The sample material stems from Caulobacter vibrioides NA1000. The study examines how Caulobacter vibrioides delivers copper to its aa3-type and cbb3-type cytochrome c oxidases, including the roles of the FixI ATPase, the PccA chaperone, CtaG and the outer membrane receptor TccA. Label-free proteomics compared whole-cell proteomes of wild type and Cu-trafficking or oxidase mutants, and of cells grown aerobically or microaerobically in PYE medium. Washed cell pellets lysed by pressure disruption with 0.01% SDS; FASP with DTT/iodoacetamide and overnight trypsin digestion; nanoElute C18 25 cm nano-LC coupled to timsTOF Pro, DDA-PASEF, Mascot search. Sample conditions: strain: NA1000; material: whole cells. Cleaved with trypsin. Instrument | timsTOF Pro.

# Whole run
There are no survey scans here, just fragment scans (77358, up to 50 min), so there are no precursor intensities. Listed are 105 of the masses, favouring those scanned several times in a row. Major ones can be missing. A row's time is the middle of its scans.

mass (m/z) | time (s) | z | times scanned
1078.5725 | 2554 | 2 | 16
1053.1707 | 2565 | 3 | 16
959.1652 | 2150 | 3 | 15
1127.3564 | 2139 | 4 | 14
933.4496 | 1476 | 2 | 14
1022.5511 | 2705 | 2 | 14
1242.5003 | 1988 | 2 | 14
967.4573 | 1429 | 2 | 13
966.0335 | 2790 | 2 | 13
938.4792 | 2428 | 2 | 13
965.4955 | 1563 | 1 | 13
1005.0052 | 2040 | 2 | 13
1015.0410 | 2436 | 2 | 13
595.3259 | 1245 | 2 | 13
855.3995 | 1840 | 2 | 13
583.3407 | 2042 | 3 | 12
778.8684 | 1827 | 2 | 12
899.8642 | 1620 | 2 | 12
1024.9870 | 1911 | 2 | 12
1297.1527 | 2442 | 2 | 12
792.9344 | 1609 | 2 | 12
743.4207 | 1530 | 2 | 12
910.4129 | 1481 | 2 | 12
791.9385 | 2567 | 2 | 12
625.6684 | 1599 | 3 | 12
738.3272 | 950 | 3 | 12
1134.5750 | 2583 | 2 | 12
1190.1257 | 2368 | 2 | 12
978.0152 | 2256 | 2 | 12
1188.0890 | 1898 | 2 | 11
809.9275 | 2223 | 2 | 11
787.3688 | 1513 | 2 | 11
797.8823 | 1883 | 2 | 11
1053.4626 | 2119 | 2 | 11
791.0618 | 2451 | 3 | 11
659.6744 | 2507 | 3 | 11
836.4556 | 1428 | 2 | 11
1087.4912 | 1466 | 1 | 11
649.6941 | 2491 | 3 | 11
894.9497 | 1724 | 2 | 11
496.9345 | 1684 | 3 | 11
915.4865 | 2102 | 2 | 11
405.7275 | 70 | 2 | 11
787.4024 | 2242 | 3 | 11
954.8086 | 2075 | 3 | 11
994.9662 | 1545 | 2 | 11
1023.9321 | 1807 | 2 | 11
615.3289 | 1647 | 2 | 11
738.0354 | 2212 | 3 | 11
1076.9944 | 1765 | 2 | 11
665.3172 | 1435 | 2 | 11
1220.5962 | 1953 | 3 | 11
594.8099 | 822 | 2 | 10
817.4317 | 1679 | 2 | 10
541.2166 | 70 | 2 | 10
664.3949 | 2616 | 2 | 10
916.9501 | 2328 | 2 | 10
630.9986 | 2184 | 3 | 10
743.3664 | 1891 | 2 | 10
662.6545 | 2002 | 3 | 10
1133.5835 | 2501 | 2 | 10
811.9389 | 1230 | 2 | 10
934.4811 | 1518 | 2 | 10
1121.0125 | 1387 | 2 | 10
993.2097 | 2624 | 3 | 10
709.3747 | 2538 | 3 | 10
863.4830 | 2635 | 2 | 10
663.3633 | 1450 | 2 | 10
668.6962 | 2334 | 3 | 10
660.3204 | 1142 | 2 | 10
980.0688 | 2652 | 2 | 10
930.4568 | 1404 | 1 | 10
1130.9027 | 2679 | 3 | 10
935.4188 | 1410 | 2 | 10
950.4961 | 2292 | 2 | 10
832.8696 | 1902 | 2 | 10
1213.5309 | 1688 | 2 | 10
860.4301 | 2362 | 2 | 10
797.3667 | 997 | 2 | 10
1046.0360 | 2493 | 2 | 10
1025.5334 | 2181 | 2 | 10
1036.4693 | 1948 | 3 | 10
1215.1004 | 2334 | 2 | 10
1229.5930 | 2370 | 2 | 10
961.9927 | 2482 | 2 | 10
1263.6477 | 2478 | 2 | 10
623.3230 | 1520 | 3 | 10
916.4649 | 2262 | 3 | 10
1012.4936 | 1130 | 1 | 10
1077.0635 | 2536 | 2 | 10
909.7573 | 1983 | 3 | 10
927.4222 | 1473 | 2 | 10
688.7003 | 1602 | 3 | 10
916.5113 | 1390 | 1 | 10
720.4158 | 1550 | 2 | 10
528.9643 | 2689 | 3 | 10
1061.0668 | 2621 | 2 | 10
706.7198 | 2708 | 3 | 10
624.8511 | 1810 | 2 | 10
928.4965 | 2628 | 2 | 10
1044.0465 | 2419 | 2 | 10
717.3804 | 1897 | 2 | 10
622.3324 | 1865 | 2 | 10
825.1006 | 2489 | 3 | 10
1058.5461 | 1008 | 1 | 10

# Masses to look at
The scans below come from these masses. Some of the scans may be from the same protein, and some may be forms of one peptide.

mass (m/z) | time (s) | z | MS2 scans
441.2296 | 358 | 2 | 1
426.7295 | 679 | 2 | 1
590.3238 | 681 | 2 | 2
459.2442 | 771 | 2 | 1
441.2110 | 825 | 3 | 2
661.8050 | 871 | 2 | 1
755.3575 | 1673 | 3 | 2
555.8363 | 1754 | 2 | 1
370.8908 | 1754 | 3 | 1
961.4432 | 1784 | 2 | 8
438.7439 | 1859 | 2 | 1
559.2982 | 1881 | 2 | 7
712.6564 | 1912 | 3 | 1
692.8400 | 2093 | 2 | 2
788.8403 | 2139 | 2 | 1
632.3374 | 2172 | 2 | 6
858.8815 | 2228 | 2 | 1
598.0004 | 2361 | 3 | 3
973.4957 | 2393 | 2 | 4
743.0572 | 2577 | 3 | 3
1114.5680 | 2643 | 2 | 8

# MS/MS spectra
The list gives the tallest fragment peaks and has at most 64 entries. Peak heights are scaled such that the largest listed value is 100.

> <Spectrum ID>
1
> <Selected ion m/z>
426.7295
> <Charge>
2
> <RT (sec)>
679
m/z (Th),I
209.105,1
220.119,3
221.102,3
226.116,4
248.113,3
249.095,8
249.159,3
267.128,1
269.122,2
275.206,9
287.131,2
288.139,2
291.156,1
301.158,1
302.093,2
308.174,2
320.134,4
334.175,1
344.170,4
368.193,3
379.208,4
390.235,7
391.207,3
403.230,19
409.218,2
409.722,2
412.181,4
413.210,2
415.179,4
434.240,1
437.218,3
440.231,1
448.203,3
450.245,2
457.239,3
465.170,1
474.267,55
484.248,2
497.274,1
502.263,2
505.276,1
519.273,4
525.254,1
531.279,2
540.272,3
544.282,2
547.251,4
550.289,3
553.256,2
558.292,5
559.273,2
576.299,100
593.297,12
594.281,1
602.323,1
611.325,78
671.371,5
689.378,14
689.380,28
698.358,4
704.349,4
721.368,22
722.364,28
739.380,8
Best hit: YIGEDKK [confident, 99%]
Assignments: 249.159 a2, 275.206 y2, 334.175 b3, 390.235 y3, 415.179 int(IGED), 519.273 y4, 558.292 y5-H2O, 559.273 y5-NH3, 576.299 y5, 671.371 y6-H2O, 689.380 y6

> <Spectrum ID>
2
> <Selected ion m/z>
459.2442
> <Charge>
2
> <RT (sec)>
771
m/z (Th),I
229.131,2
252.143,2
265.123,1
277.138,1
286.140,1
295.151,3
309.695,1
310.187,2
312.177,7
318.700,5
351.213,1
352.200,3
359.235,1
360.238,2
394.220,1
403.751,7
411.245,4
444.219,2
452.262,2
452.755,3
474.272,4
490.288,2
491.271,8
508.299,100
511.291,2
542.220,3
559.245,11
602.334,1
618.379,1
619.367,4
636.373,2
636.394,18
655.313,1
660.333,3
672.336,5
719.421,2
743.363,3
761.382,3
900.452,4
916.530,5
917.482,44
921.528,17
Best hit: RTADDLAR [probable, 90%]
Assignments: 229.131 y2-NH3, 286.140 y5-H2O^2, 295.151 y5^2, 359.235 y3, 444.219 b4, 474.272 y4, 542.220 b5-NH3, 559.245 b5, 655.313 b6-NH3, 660.333 y6, 672.336 b6, 743.363 b7, 761.382 y7, 917.482 prec

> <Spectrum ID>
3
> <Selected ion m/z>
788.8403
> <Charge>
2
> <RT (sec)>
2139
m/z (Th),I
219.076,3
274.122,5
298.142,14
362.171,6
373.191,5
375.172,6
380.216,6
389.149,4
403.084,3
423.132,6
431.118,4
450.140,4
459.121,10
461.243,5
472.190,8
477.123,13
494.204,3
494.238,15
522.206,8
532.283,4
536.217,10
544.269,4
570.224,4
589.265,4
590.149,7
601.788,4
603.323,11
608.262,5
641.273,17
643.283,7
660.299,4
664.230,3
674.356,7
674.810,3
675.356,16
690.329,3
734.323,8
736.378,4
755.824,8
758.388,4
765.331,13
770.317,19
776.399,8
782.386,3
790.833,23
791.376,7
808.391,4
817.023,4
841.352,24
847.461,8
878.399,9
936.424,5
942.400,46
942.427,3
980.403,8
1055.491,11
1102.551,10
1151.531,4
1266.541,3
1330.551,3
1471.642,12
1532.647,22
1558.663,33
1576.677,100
Best hit: VFDC[Carbamidomethyl]LTAEM[Oxidation]N[Deamidated]GFR [probable, 90%]
Assignments: 362.171 b3, 375.172 int(C[Carbamidomethyl]LT), 389.149 int(DC[Carbamidomethyl]L), 423.132 int(FDC[Carbamidomethyl]), 494.238 y4, 522.206 b4, 536.217 int(FDC[Carbamidomethyl]L), 608.262 y10^2, 641.273 y5, 770.317 y6, 841.352 y7, 878.399 y8-CH4SO, 936.424 b8, 942.400 y8, 1055.491 y9, 1266.541 y11-CH4SO, 1330.551 y11, 1576.677 prec

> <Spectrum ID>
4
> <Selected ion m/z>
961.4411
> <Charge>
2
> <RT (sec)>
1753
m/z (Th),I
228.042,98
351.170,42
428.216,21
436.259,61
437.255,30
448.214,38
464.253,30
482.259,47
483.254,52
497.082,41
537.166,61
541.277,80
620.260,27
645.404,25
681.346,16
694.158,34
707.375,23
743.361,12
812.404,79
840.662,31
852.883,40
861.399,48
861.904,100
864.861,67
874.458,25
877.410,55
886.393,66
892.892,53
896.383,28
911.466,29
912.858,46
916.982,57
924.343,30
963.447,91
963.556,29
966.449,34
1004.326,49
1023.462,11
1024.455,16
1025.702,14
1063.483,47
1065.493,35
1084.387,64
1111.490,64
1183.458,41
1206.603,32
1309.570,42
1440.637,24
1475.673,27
Best hit: EAPAIMQASGASC[Carbamidomethyl]TVSDAR [likely, 75%]; alternatively EAPALMQASGASC[Carbamidomethyl]TVSDAR [unlikely, 15%]
These differ only by I and L, which have the same mass.
Assignments (first sequence): 351.170 b4-H2O, 448.214 y4, 464.253 b5-H2O, 482.259 b5, 812.404 b8, 852.883 y17-NH3^2, 861.399 y17^2, 966.449 y9, 1023.462 y10, 1309.570 y13, 1440.637 y14

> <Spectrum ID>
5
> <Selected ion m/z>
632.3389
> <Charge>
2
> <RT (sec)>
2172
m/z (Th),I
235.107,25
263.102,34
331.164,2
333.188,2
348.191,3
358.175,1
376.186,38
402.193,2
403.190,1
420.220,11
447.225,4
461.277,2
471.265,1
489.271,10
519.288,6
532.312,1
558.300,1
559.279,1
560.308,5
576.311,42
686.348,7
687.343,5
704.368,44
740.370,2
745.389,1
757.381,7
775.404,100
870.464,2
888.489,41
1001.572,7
Best hit: DFLIAQGVSSAR [confident, 99%]
Assignments: 235.107 a2, 263.102 b2, 331.164 int(GVSS), 333.188 y3, 348.191 a3, 358.175 b3-H2O, 376.186 b3, 403.190 y4-NH3, 420.220 y4, 461.277 a4, 471.265 b4-H2O, 489.271 b4, 519.288 y5, 532.312 a5, 558.300 y6-H2O, 559.279 y6-NH3, 560.308 b5, 576.311 y6, 687.343 y7-NH3, 704.368 y7, 745.389 b7, 775.404 y8, 888.489 y9, 1001.572 y10

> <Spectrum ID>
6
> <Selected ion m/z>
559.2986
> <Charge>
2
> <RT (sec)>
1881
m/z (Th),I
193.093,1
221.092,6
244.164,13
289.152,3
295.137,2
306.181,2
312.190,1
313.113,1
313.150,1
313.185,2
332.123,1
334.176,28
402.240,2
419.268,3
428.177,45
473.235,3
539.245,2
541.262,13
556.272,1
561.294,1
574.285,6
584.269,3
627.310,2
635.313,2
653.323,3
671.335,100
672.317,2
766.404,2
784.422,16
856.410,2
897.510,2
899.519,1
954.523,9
Best hit: YGLLPTNDPK [confident, 99%]
Assignments: 193.093 a2, 221.092 b2, 244.164 y2, 295.137 int(PTN-H2O), 306.181 a3, 312.190 int(LPT), 313.150 int(PTN), 334.176 b3, 428.177 int(PTND), 473.235 y4, 556.272 y5-H2O, 574.285 y5, 653.323 y6-H2O, 671.335 y6, 766.404 y7-H2O, 784.422 y7, 856.410 b8-H2O, 897.510 y8, 954.523 y9

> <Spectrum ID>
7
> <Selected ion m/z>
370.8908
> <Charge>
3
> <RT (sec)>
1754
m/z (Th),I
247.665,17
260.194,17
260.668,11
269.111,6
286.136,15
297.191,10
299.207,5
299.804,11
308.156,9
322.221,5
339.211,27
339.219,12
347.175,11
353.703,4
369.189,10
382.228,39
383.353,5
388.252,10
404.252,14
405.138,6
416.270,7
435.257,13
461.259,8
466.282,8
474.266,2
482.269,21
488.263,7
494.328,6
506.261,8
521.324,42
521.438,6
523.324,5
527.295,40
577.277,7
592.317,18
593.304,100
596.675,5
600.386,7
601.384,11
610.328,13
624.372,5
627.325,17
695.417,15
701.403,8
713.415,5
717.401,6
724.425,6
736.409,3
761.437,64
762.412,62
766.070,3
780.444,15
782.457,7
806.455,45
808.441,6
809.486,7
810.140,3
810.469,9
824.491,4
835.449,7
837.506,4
Best hit: QLRPDLGALK [confident, 99%]
Assignments: 260.194 y2, 286.136 int(DLG), 353.703 b6-NH3^2, 388.252 y4, 435.257 y8^2, 474.266 b9-NH3^2, 482.269 int(LRPD), 592.317 b5-H2O, 593.304 b5-NH3, 610.328 b5, 695.417 y7-H2O, 713.415 y7, 762.412 b7-H2O, 780.444 b7

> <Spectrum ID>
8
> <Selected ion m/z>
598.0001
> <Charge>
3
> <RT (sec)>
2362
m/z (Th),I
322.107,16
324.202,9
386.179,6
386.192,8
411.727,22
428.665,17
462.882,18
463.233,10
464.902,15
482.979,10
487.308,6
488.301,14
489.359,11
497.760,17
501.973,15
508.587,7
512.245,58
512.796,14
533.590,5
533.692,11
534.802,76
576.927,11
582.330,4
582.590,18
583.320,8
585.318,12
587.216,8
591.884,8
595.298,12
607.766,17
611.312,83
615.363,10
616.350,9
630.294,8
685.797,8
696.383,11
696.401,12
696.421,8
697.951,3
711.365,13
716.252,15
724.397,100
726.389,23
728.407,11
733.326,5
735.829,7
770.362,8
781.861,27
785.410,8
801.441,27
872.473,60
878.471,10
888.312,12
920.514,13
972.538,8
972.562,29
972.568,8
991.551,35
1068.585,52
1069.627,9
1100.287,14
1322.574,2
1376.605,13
Best hit: REPEVIPVAWQQALR [confident, 99%]
Assignments: 386.179 int(AWQ), 487.308 y4, 512.245 b4, 534.802 y9^2, 583.320 a5, 611.312 b5, 615.363 y5, 696.401 y12-H2O^2, 724.397 b6, 801.441 y6, 872.473 y7, 920.514 b8, 991.551 b9, 1068.585 y9

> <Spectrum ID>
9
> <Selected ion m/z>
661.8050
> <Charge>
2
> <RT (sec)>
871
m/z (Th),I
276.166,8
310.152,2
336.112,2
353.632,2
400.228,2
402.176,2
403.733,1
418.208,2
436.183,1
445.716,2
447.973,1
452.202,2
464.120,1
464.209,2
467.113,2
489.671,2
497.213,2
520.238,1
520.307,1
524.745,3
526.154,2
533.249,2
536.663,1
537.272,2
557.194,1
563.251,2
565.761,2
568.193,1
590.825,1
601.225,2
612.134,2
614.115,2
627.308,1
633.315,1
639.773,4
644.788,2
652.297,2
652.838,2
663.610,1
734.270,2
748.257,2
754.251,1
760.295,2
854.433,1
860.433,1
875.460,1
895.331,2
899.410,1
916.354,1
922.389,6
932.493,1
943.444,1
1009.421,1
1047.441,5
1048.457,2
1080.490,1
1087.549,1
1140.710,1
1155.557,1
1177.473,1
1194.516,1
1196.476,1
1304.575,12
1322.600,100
Best hit: KGGASC[Carbamidomethyl]EIEN[Deamidated]TR [likely, 80%]
Assignments: 276.166 y2, 520.238 y4, 633.315 y5, 922.389 y7, 1009.421 y8, 1047.441 b10, 1177.473 y11-NH3, 1194.516 y11, 1322.600 prec

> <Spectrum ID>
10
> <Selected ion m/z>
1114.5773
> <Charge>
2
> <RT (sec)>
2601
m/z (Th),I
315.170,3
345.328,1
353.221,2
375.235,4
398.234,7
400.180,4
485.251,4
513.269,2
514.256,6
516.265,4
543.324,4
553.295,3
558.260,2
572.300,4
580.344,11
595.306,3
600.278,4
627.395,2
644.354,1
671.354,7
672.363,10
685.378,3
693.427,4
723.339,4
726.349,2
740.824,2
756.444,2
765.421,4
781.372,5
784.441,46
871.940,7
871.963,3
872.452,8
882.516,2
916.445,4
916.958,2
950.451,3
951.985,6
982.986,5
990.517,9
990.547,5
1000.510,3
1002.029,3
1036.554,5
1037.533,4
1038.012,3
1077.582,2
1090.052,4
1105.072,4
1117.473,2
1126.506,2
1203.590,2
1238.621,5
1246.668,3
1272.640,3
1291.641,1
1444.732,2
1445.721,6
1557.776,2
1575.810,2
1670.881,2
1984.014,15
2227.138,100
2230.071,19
Best hit: VGGLAC[Carbamidomethyl]ILPGN[Deamidated]ANPGAGLDAYVK [possible, 45%]; alternatively VGGLAC[Carbamidomethyl]ILPGNAN[Deamidated]PGAGLDAYVK [unlikely, 30%]
These differ only in where the modification sits.
Assignments (first sequence): 398.234 b5, 558.260 b6, 595.306 y5, 671.354 b7, 756.444 a8, 765.421 y7, 784.441 b8, 990.517 y10, 1238.621 b13, 1272.640 y13-H2O, 1444.732 y15, 1445.721 b16-H2O, 1557.776 y16, 1670.881 y17

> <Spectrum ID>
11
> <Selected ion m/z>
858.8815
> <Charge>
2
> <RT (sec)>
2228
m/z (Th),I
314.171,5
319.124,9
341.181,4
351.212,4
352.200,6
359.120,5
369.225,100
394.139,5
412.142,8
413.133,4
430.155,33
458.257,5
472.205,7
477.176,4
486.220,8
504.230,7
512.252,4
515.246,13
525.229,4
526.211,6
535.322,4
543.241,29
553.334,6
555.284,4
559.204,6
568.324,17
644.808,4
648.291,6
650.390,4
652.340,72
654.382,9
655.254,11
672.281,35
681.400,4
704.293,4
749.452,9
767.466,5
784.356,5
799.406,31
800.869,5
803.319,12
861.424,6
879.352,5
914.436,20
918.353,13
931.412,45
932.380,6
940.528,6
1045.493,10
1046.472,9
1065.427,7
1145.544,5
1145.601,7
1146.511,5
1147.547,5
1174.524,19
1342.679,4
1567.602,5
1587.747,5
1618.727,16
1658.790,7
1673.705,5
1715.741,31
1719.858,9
Best hit: ADDQLEMDFPADPPR [confident, 99%]
Assignments: 351.212 y3-H2O, 352.200 y3-NH3, 359.120 int(DDQ), 369.225 y3, 394.139 int(MDF), 412.142 b4-H2O, 413.133 b4-NH3, 430.155 b4, 472.205 int(DDQL), 486.220 int(DQLE), 515.246 a5, 525.229 b5-H2O, 526.211 b5-NH3, 543.241 b5, 555.284 y5, 652.340 y6, 655.254 b6-NH3, 672.281 b6, 799.406 y7, 803.319 b7, 914.436 y8, 918.353 b8, 1045.493 y9, 1065.427 b9, 1174.524 y10

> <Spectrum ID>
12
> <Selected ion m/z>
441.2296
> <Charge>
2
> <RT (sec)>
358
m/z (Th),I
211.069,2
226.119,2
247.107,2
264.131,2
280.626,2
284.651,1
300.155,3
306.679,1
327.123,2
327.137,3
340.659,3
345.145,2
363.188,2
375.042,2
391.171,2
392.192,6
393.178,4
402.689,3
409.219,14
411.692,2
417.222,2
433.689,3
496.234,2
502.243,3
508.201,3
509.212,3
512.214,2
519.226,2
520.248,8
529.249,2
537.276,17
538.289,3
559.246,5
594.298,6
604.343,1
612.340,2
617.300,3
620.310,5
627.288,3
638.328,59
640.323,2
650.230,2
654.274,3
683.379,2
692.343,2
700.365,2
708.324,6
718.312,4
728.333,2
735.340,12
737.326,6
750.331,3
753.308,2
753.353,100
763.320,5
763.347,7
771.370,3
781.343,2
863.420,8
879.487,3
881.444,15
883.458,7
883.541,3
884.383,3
Best hit: KDTQYAR [confident, 98%]
Assignments: 226.119 b2-H2O, 392.192 y3-NH3, 393.178 int(TQY), 409.219 y3, 508.201 int(DTQY), 520.248 y4-NH3, 537.276 y4, 620.310 y5-H2O, 638.328 y5, 735.340 y6-H2O, 753.353 y6, 881.444 prec

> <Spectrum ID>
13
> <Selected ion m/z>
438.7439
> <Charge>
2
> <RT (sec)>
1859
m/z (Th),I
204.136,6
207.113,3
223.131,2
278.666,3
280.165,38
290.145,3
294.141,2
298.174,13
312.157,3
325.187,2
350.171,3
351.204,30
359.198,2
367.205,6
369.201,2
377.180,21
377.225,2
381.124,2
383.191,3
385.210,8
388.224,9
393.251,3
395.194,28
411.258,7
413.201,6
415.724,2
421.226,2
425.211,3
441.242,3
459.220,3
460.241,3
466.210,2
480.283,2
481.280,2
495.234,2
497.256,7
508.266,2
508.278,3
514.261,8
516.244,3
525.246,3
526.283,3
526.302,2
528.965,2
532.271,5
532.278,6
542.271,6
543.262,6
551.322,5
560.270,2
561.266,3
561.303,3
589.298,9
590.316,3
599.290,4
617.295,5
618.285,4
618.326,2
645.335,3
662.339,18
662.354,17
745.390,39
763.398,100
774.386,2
Best hit: IET[Dehydrated]ISFGK [possible, 45%]; alternatively IE[Dehydrated]TISFGK [unlikely, 35%]
These differ only in where the modification sits.
Assignments (first sequence): 204.136 y2, 298.174 a3, 351.204 y3, 508.278 b5-H2O, 526.283 b5, 551.322 y5, 745.390 y7-H2O, 763.398 y7

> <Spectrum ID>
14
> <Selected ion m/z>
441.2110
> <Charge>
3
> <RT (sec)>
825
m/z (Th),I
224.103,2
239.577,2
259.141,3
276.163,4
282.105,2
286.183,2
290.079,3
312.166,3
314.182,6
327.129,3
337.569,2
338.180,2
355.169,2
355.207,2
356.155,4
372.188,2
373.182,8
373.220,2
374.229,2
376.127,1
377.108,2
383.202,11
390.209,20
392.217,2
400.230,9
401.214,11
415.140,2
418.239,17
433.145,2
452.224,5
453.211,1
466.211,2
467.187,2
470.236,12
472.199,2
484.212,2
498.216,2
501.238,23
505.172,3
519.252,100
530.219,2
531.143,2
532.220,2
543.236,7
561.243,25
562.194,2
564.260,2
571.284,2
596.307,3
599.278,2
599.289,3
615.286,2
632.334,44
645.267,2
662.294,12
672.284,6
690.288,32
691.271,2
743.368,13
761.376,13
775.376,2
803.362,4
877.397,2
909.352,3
Best hit: KGGASC[Carbamidomethyl]EIENTR [confident, 99%]
Assignments: 259.141 y2-NH3, 276.163 y2, 290.079 int(C[Carbamidomethyl]E), 314.182 b4, 372.188 y6-H2O^2, 373.182 y3-NH3, 373.220 a5, 376.127 int(GASC[Carbamidomethyl]), 383.202 b5-H2O, 390.209 y3, 401.214 b5, 501.238 y4-H2O, 519.252 y4, 543.236 b6-H2O, 561.243 b6, 632.334 y5, 662.294 a7, 690.288 b7, 743.368 y6-H2O, 761.376 y6, 775.376 a8, 803.362 b8

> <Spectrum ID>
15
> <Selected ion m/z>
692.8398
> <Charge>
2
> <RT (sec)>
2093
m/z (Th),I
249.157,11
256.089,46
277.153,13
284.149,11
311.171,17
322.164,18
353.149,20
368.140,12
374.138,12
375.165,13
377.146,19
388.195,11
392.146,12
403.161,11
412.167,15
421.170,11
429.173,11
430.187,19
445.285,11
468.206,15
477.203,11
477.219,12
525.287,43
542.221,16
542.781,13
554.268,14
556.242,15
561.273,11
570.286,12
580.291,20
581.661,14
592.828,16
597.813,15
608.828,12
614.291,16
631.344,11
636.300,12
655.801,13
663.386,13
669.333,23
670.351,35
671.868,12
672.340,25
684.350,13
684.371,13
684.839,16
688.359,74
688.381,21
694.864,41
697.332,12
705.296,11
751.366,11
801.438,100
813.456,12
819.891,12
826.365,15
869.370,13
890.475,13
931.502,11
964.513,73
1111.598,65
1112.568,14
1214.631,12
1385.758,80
Best hit: DGTFYIENGQLK [confident, 99%]
Assignments: 256.089 b3-H2O, 403.161 b4-H2O, 421.170 b4, 429.173 int(ENGQ), 445.285 y4, 597.813 y10-H2O^2, 670.351 y6-H2O, 688.359 y6, 697.332 b6, 801.438 y7, 826.365 b7, 964.513 y8, 1111.598 y9

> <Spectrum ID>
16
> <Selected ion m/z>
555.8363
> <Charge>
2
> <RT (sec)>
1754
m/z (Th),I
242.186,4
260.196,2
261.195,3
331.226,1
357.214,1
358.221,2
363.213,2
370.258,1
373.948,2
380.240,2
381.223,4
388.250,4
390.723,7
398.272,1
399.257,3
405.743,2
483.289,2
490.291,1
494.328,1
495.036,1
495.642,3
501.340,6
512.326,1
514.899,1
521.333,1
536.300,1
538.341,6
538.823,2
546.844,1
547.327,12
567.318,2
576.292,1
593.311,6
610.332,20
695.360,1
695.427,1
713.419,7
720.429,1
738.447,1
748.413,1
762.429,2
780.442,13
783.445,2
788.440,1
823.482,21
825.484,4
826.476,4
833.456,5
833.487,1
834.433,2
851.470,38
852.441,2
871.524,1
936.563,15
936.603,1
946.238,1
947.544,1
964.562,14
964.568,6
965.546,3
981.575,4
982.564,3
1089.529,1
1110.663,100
The same neutral mass as scan 7, in a different charge state and at about the same time. Recurring here: that scan's b5, b7, y2, y4 and y7.
Best hit: QLRPDLGALK [confident, 99%]
Assignments: 242.186 y2-H2O, 260.196 y2, 357.214 y7^2, 370.258 a3, 380.240 b3-H2O, 381.223 b3-NH3, 388.250 y4, 390.723 b7^2, 483.289 y9-NH3^2, 501.340 y5, 547.327 prec-NH3^2, 567.318 int(PDLGAL), 593.311 b5-NH3, 610.332 b5, 713.419 y7, 762.429 b7-H2O, 780.442 b7, 823.482 a8, 833.456 b8-H2O, 834.433 b8-NH3, 851.470 b8, 936.563 a9, 947.544 b9-NH3, 964.562 b9, 1110.663 prec

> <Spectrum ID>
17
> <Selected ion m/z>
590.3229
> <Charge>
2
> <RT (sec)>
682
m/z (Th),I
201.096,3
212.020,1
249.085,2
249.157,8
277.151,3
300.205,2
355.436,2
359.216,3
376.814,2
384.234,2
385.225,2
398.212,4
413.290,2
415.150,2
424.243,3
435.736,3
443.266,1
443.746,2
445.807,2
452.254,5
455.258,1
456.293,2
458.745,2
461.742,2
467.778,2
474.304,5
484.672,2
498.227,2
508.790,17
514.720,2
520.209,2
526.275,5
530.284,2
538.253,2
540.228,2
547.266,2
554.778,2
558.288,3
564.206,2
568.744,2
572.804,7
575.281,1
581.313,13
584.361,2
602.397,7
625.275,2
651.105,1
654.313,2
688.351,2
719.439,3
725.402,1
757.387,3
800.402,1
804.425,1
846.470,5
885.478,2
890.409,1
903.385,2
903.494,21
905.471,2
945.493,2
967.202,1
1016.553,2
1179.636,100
Relative to scan 1, the neutral mass is about 327.19 Da heavier. Shifted by that mass: that scan's y2 to 602.397 (y6 here), y4 to 846.470 (y8 here), y5 to 903.494 (y9 here).
Best hit: YIGEDKKAGAK [confident, 99%]
Assignments: 249.157 a2, 277.151 b2, 359.216 y7^2, 452.254 y9^2, 474.304 y5, 508.790 y10^2, 581.313 prec-H2O^2, 602.397 y6, 846.470 y8, 885.478 y9-H2O, 903.494 y9, 905.471 b8, 1179.636 prec

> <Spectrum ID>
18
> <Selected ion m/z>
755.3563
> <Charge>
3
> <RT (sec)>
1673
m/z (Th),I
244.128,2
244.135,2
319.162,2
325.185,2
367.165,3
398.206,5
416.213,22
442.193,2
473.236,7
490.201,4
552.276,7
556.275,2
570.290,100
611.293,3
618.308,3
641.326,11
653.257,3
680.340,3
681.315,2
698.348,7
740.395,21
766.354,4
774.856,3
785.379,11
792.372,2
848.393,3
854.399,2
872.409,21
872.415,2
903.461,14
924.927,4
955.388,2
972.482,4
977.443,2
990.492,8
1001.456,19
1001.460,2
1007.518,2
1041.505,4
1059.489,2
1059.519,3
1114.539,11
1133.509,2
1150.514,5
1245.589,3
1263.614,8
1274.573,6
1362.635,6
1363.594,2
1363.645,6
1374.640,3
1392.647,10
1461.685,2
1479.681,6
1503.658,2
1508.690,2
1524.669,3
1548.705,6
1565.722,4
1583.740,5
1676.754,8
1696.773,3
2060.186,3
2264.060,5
Best hit: KDTAPQVYSC[Carbamidomethyl]LESSQPGPDGK [confident, 99%]
Assignments: 244.128 b2, 319.162 y3, 398.206 b4-H2O, 416.213 b4, 473.236 y5, 490.201 int(SC[Carbamidomethyl]LE), 552.276 y6-H2O, 570.290 y6, 641.326 b6, 680.340 y7-H2O, 698.348 y7, 740.395 b7, 774.856 b14-H2O^2, 785.379 y8, 854.399 y9-H2O, 872.409 y9, 903.461 b8, 924.927 b17^2, 972.482 b9-H2O, 990.492 b9, 1001.456 y10, 1059.489 b20^2, 1114.539 y11, 1150.514 b10, 1245.589 b11-H2O, 1263.614 b11, 1274.573 y12, 1374.640 b12-H2O, 1392.647 b12, 1461.685 b13-H2O, 1479.681 b13, 1524.669 y14, 1548.705 b14-H2O, 1676.754 b15-H2O, 2264.060 prec

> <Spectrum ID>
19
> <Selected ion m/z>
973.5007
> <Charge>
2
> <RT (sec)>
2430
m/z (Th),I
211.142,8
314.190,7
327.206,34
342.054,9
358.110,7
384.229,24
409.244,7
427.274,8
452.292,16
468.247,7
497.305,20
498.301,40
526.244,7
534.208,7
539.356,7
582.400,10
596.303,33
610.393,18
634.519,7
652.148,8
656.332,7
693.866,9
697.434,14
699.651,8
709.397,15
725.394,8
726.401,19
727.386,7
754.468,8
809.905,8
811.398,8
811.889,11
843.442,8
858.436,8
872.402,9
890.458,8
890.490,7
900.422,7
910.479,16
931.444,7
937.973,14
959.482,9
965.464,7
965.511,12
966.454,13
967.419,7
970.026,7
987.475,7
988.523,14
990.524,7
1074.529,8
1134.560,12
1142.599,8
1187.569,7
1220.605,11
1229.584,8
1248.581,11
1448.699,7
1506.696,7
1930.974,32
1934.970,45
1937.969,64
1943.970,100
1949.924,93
Best hit: no peptide assigned
Some peaks fit a peptide that may have been co-isolated: AIAALGLSDENPTGYDPLK (2+, m/z 973.00): 327.206 b4, 497.305 b6, 610.393 b7, 890.458 y8, 1248.581 y11, 1448.699 y13

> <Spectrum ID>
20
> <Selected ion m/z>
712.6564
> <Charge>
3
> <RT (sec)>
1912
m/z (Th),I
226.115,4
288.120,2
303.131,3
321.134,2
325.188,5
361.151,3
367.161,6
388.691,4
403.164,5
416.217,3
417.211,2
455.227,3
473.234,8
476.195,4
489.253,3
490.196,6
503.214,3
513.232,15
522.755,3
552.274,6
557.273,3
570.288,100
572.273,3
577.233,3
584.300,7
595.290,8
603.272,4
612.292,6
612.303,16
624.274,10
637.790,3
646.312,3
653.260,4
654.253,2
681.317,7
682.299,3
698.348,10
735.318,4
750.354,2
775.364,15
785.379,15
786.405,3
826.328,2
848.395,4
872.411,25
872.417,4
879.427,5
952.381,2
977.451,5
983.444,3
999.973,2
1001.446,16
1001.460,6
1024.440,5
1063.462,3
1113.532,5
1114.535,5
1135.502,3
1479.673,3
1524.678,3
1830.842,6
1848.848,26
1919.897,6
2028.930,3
Against scan 18, the neutral mass is about 128.10 Da lighter. The peaks in common include that scan's y5, y6, y7, y8, y9, y10, y11 and y14. Moved by the same mass: scan 18's b4 to 288.120 (b3 here), b6 to 513.232 (b5 here), b7 to 612.303 (b6 here), b8 to 775.364 (b7 here), b11 to 1135.502 (b10 here).
Best hit: DTAPQVYSC[Carbamidomethyl]LESSQPGPDGK [confident, 99%]
Assignments: 288.120 b3, 303.131 int(SSQ), 325.188 int(PQV), 367.161 b4-H2O, 403.164 int(C[Carbamidomethyl]LE), 416.217 y4, 455.227 y5-H2O, 473.234 y5, 490.196 int(SC[Carbamidomethyl]LE), 513.232 b5, 552.274 y6-H2O, 570.288 y6, 612.303 b6, 637.790 y12^2, 681.317 y13^2, 698.348 y7, 735.318 int(PQVYSC[Carbamidomethyl]), 775.364 b7, 785.379 y8, 872.411 y9, 983.444 y10-H2O, 1001.460 y10, 1114.535 y11, 1135.502 b10, 1524.678 y14, 1830.842 y17-H2O, 1848.848 y17, 1919.897 y18

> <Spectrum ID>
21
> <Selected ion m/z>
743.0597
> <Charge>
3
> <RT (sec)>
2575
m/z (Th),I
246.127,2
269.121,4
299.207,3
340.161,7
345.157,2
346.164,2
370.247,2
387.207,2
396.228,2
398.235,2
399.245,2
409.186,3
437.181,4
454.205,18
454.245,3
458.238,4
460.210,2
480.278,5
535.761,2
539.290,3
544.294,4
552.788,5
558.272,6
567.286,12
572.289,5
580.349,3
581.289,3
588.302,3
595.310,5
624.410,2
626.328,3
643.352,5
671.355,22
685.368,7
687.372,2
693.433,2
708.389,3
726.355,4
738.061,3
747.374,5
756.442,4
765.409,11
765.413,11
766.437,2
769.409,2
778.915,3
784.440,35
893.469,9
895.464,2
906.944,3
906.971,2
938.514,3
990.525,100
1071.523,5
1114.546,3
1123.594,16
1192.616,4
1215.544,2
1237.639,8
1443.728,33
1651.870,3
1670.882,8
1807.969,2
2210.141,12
Best hit: VGGLAC[Carbamidomethyl]ILPGNANPGAGLDAYVK [confident, 99%]
Assignments: 340.161 int(PGNA), 345.157 int(LAC[Carbamidomethyl]), 370.247 a5, 387.207 int(C[Carbamidomethyl]IL), 398.235 b5, 454.205 int(PGNAN), 480.278 y4, 552.788 y11^2, 558.272 b6, 588.302 y12^2, 595.310 y5, 671.355 b7, 708.389 y6, 756.442 a8, 765.413 y7, 766.437 b8-H2O, 778.915 y16^2, 784.440 b8, 893.469 y9, 906.944 y18-NH3^2, 938.514 b10, 990.525 y10, 1123.594 b12, 1237.639 b13, 1443.728 y15, 1651.870 y17-H2O

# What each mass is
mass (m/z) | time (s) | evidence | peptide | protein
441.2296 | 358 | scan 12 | KDTQYAR | Uncharacterized protein (A0A0H3C6R0)
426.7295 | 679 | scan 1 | YIGEDKK | Uncharacterized protein (A0A0H3C6R0)
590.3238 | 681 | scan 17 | YIGEDKKAGAK | Uncharacterized protein (A0A0H3C6R0)
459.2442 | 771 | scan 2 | RTADDLAR | Transmembrane protein (PGPGW) (A0A0H3CBN4)
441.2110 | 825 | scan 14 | KGGASC[Carbamidomethyl]EIENTR | Uncharacterized protein (A0A0H3C6R0)
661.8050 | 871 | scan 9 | KGGASC[Carbamidomethyl]EIEN[Deamidated]TR (uncertain) | Uncharacterized protein (A0A0H3C6R0), if the peptide is right
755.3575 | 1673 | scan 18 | KDTAPQVYSC[Carbamidomethyl]LESSQPGPDGK | Uncharacterized protein (A0A0H3C6R0)
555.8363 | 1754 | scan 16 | QLRPDLGALK | CC_3221
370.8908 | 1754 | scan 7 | QLRPDLGALK | CC_3221
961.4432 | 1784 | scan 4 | EAPAIMQASGASC[Carbamidomethyl]TVSDAR (I or L uncertain) | Uncharacterized protein (A0A0H3C6R0)
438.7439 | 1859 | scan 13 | IET[Dehydrated]ISFGK (site uncertain) | pal
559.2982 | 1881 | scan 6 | YGLLPTNDPK | Uncharacterized protein (A0A0H3C6R0)
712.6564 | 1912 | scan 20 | DTAPQVYSC[Carbamidomethyl]LESSQPGPDGK | Uncharacterized protein (A0A0H3C6R0)
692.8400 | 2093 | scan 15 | DGTFYIENGQLK | TldD/PmbA family protein (A0A0H3CB00)
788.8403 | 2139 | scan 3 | VFDC[Carbamidomethyl]LTAEM[Oxidation]N[Deamidated]GFR | Uncharacterized protein (A0A0H3C6R0)
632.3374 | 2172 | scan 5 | DFLIAQGVSSAR | pal
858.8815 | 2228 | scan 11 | ADDQLEMDFPADPPR | CC_3221
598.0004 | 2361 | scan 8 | REPEVIPVAWQQALR | Transmembrane protein (PGPGW) (A0A0H3CBN4)
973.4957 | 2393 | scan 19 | unknown | -
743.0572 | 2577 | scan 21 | VGGLAC[Carbamidomethyl]ILPGNANPGAGLDAYVK | Uncharacterized protein (A0A0H3C6R0)
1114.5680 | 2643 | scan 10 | VGGLAC[Carbamidomethyl]ILPGN[Deamidated]ANPGAGLDAYVK (only a guess) | Uncharacterized protein (A0A0H3C6R0), if the peptide is right

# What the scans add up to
- Scans 1, 3, 4, 6, 12, 14, 17, 18, 20 and 21: 10 peptides of Uncharacterized protein (CCNA_00398, A0A0H3C6R0). These scans cover residues 49-78, 96-151, 314-323, 349-361 and 367-373 of its 452 residues. Scans 9 and 10 may belong here too.
- Scans 2 and 8: 2 peptides of Transmembrane protein (PGPGW) (CCNA_03461, A0A0H3CBN4). These scans cover residues 13-20 and 95-109 of its 139 residues.
- Scans 5 and 13: 2 peptides of Peptidoglycan-associated lipoprotein (pal, A0A0H3CC28). These scans cover residues 141-160 of its 188 residues.
- Scans 7, 11 and 16: 2 peptides of Uncharacterized isomerase CC_3221 (CC_3221, Q9A3I3). These scans cover residues 108-122 and 159-168 of its 275 residues.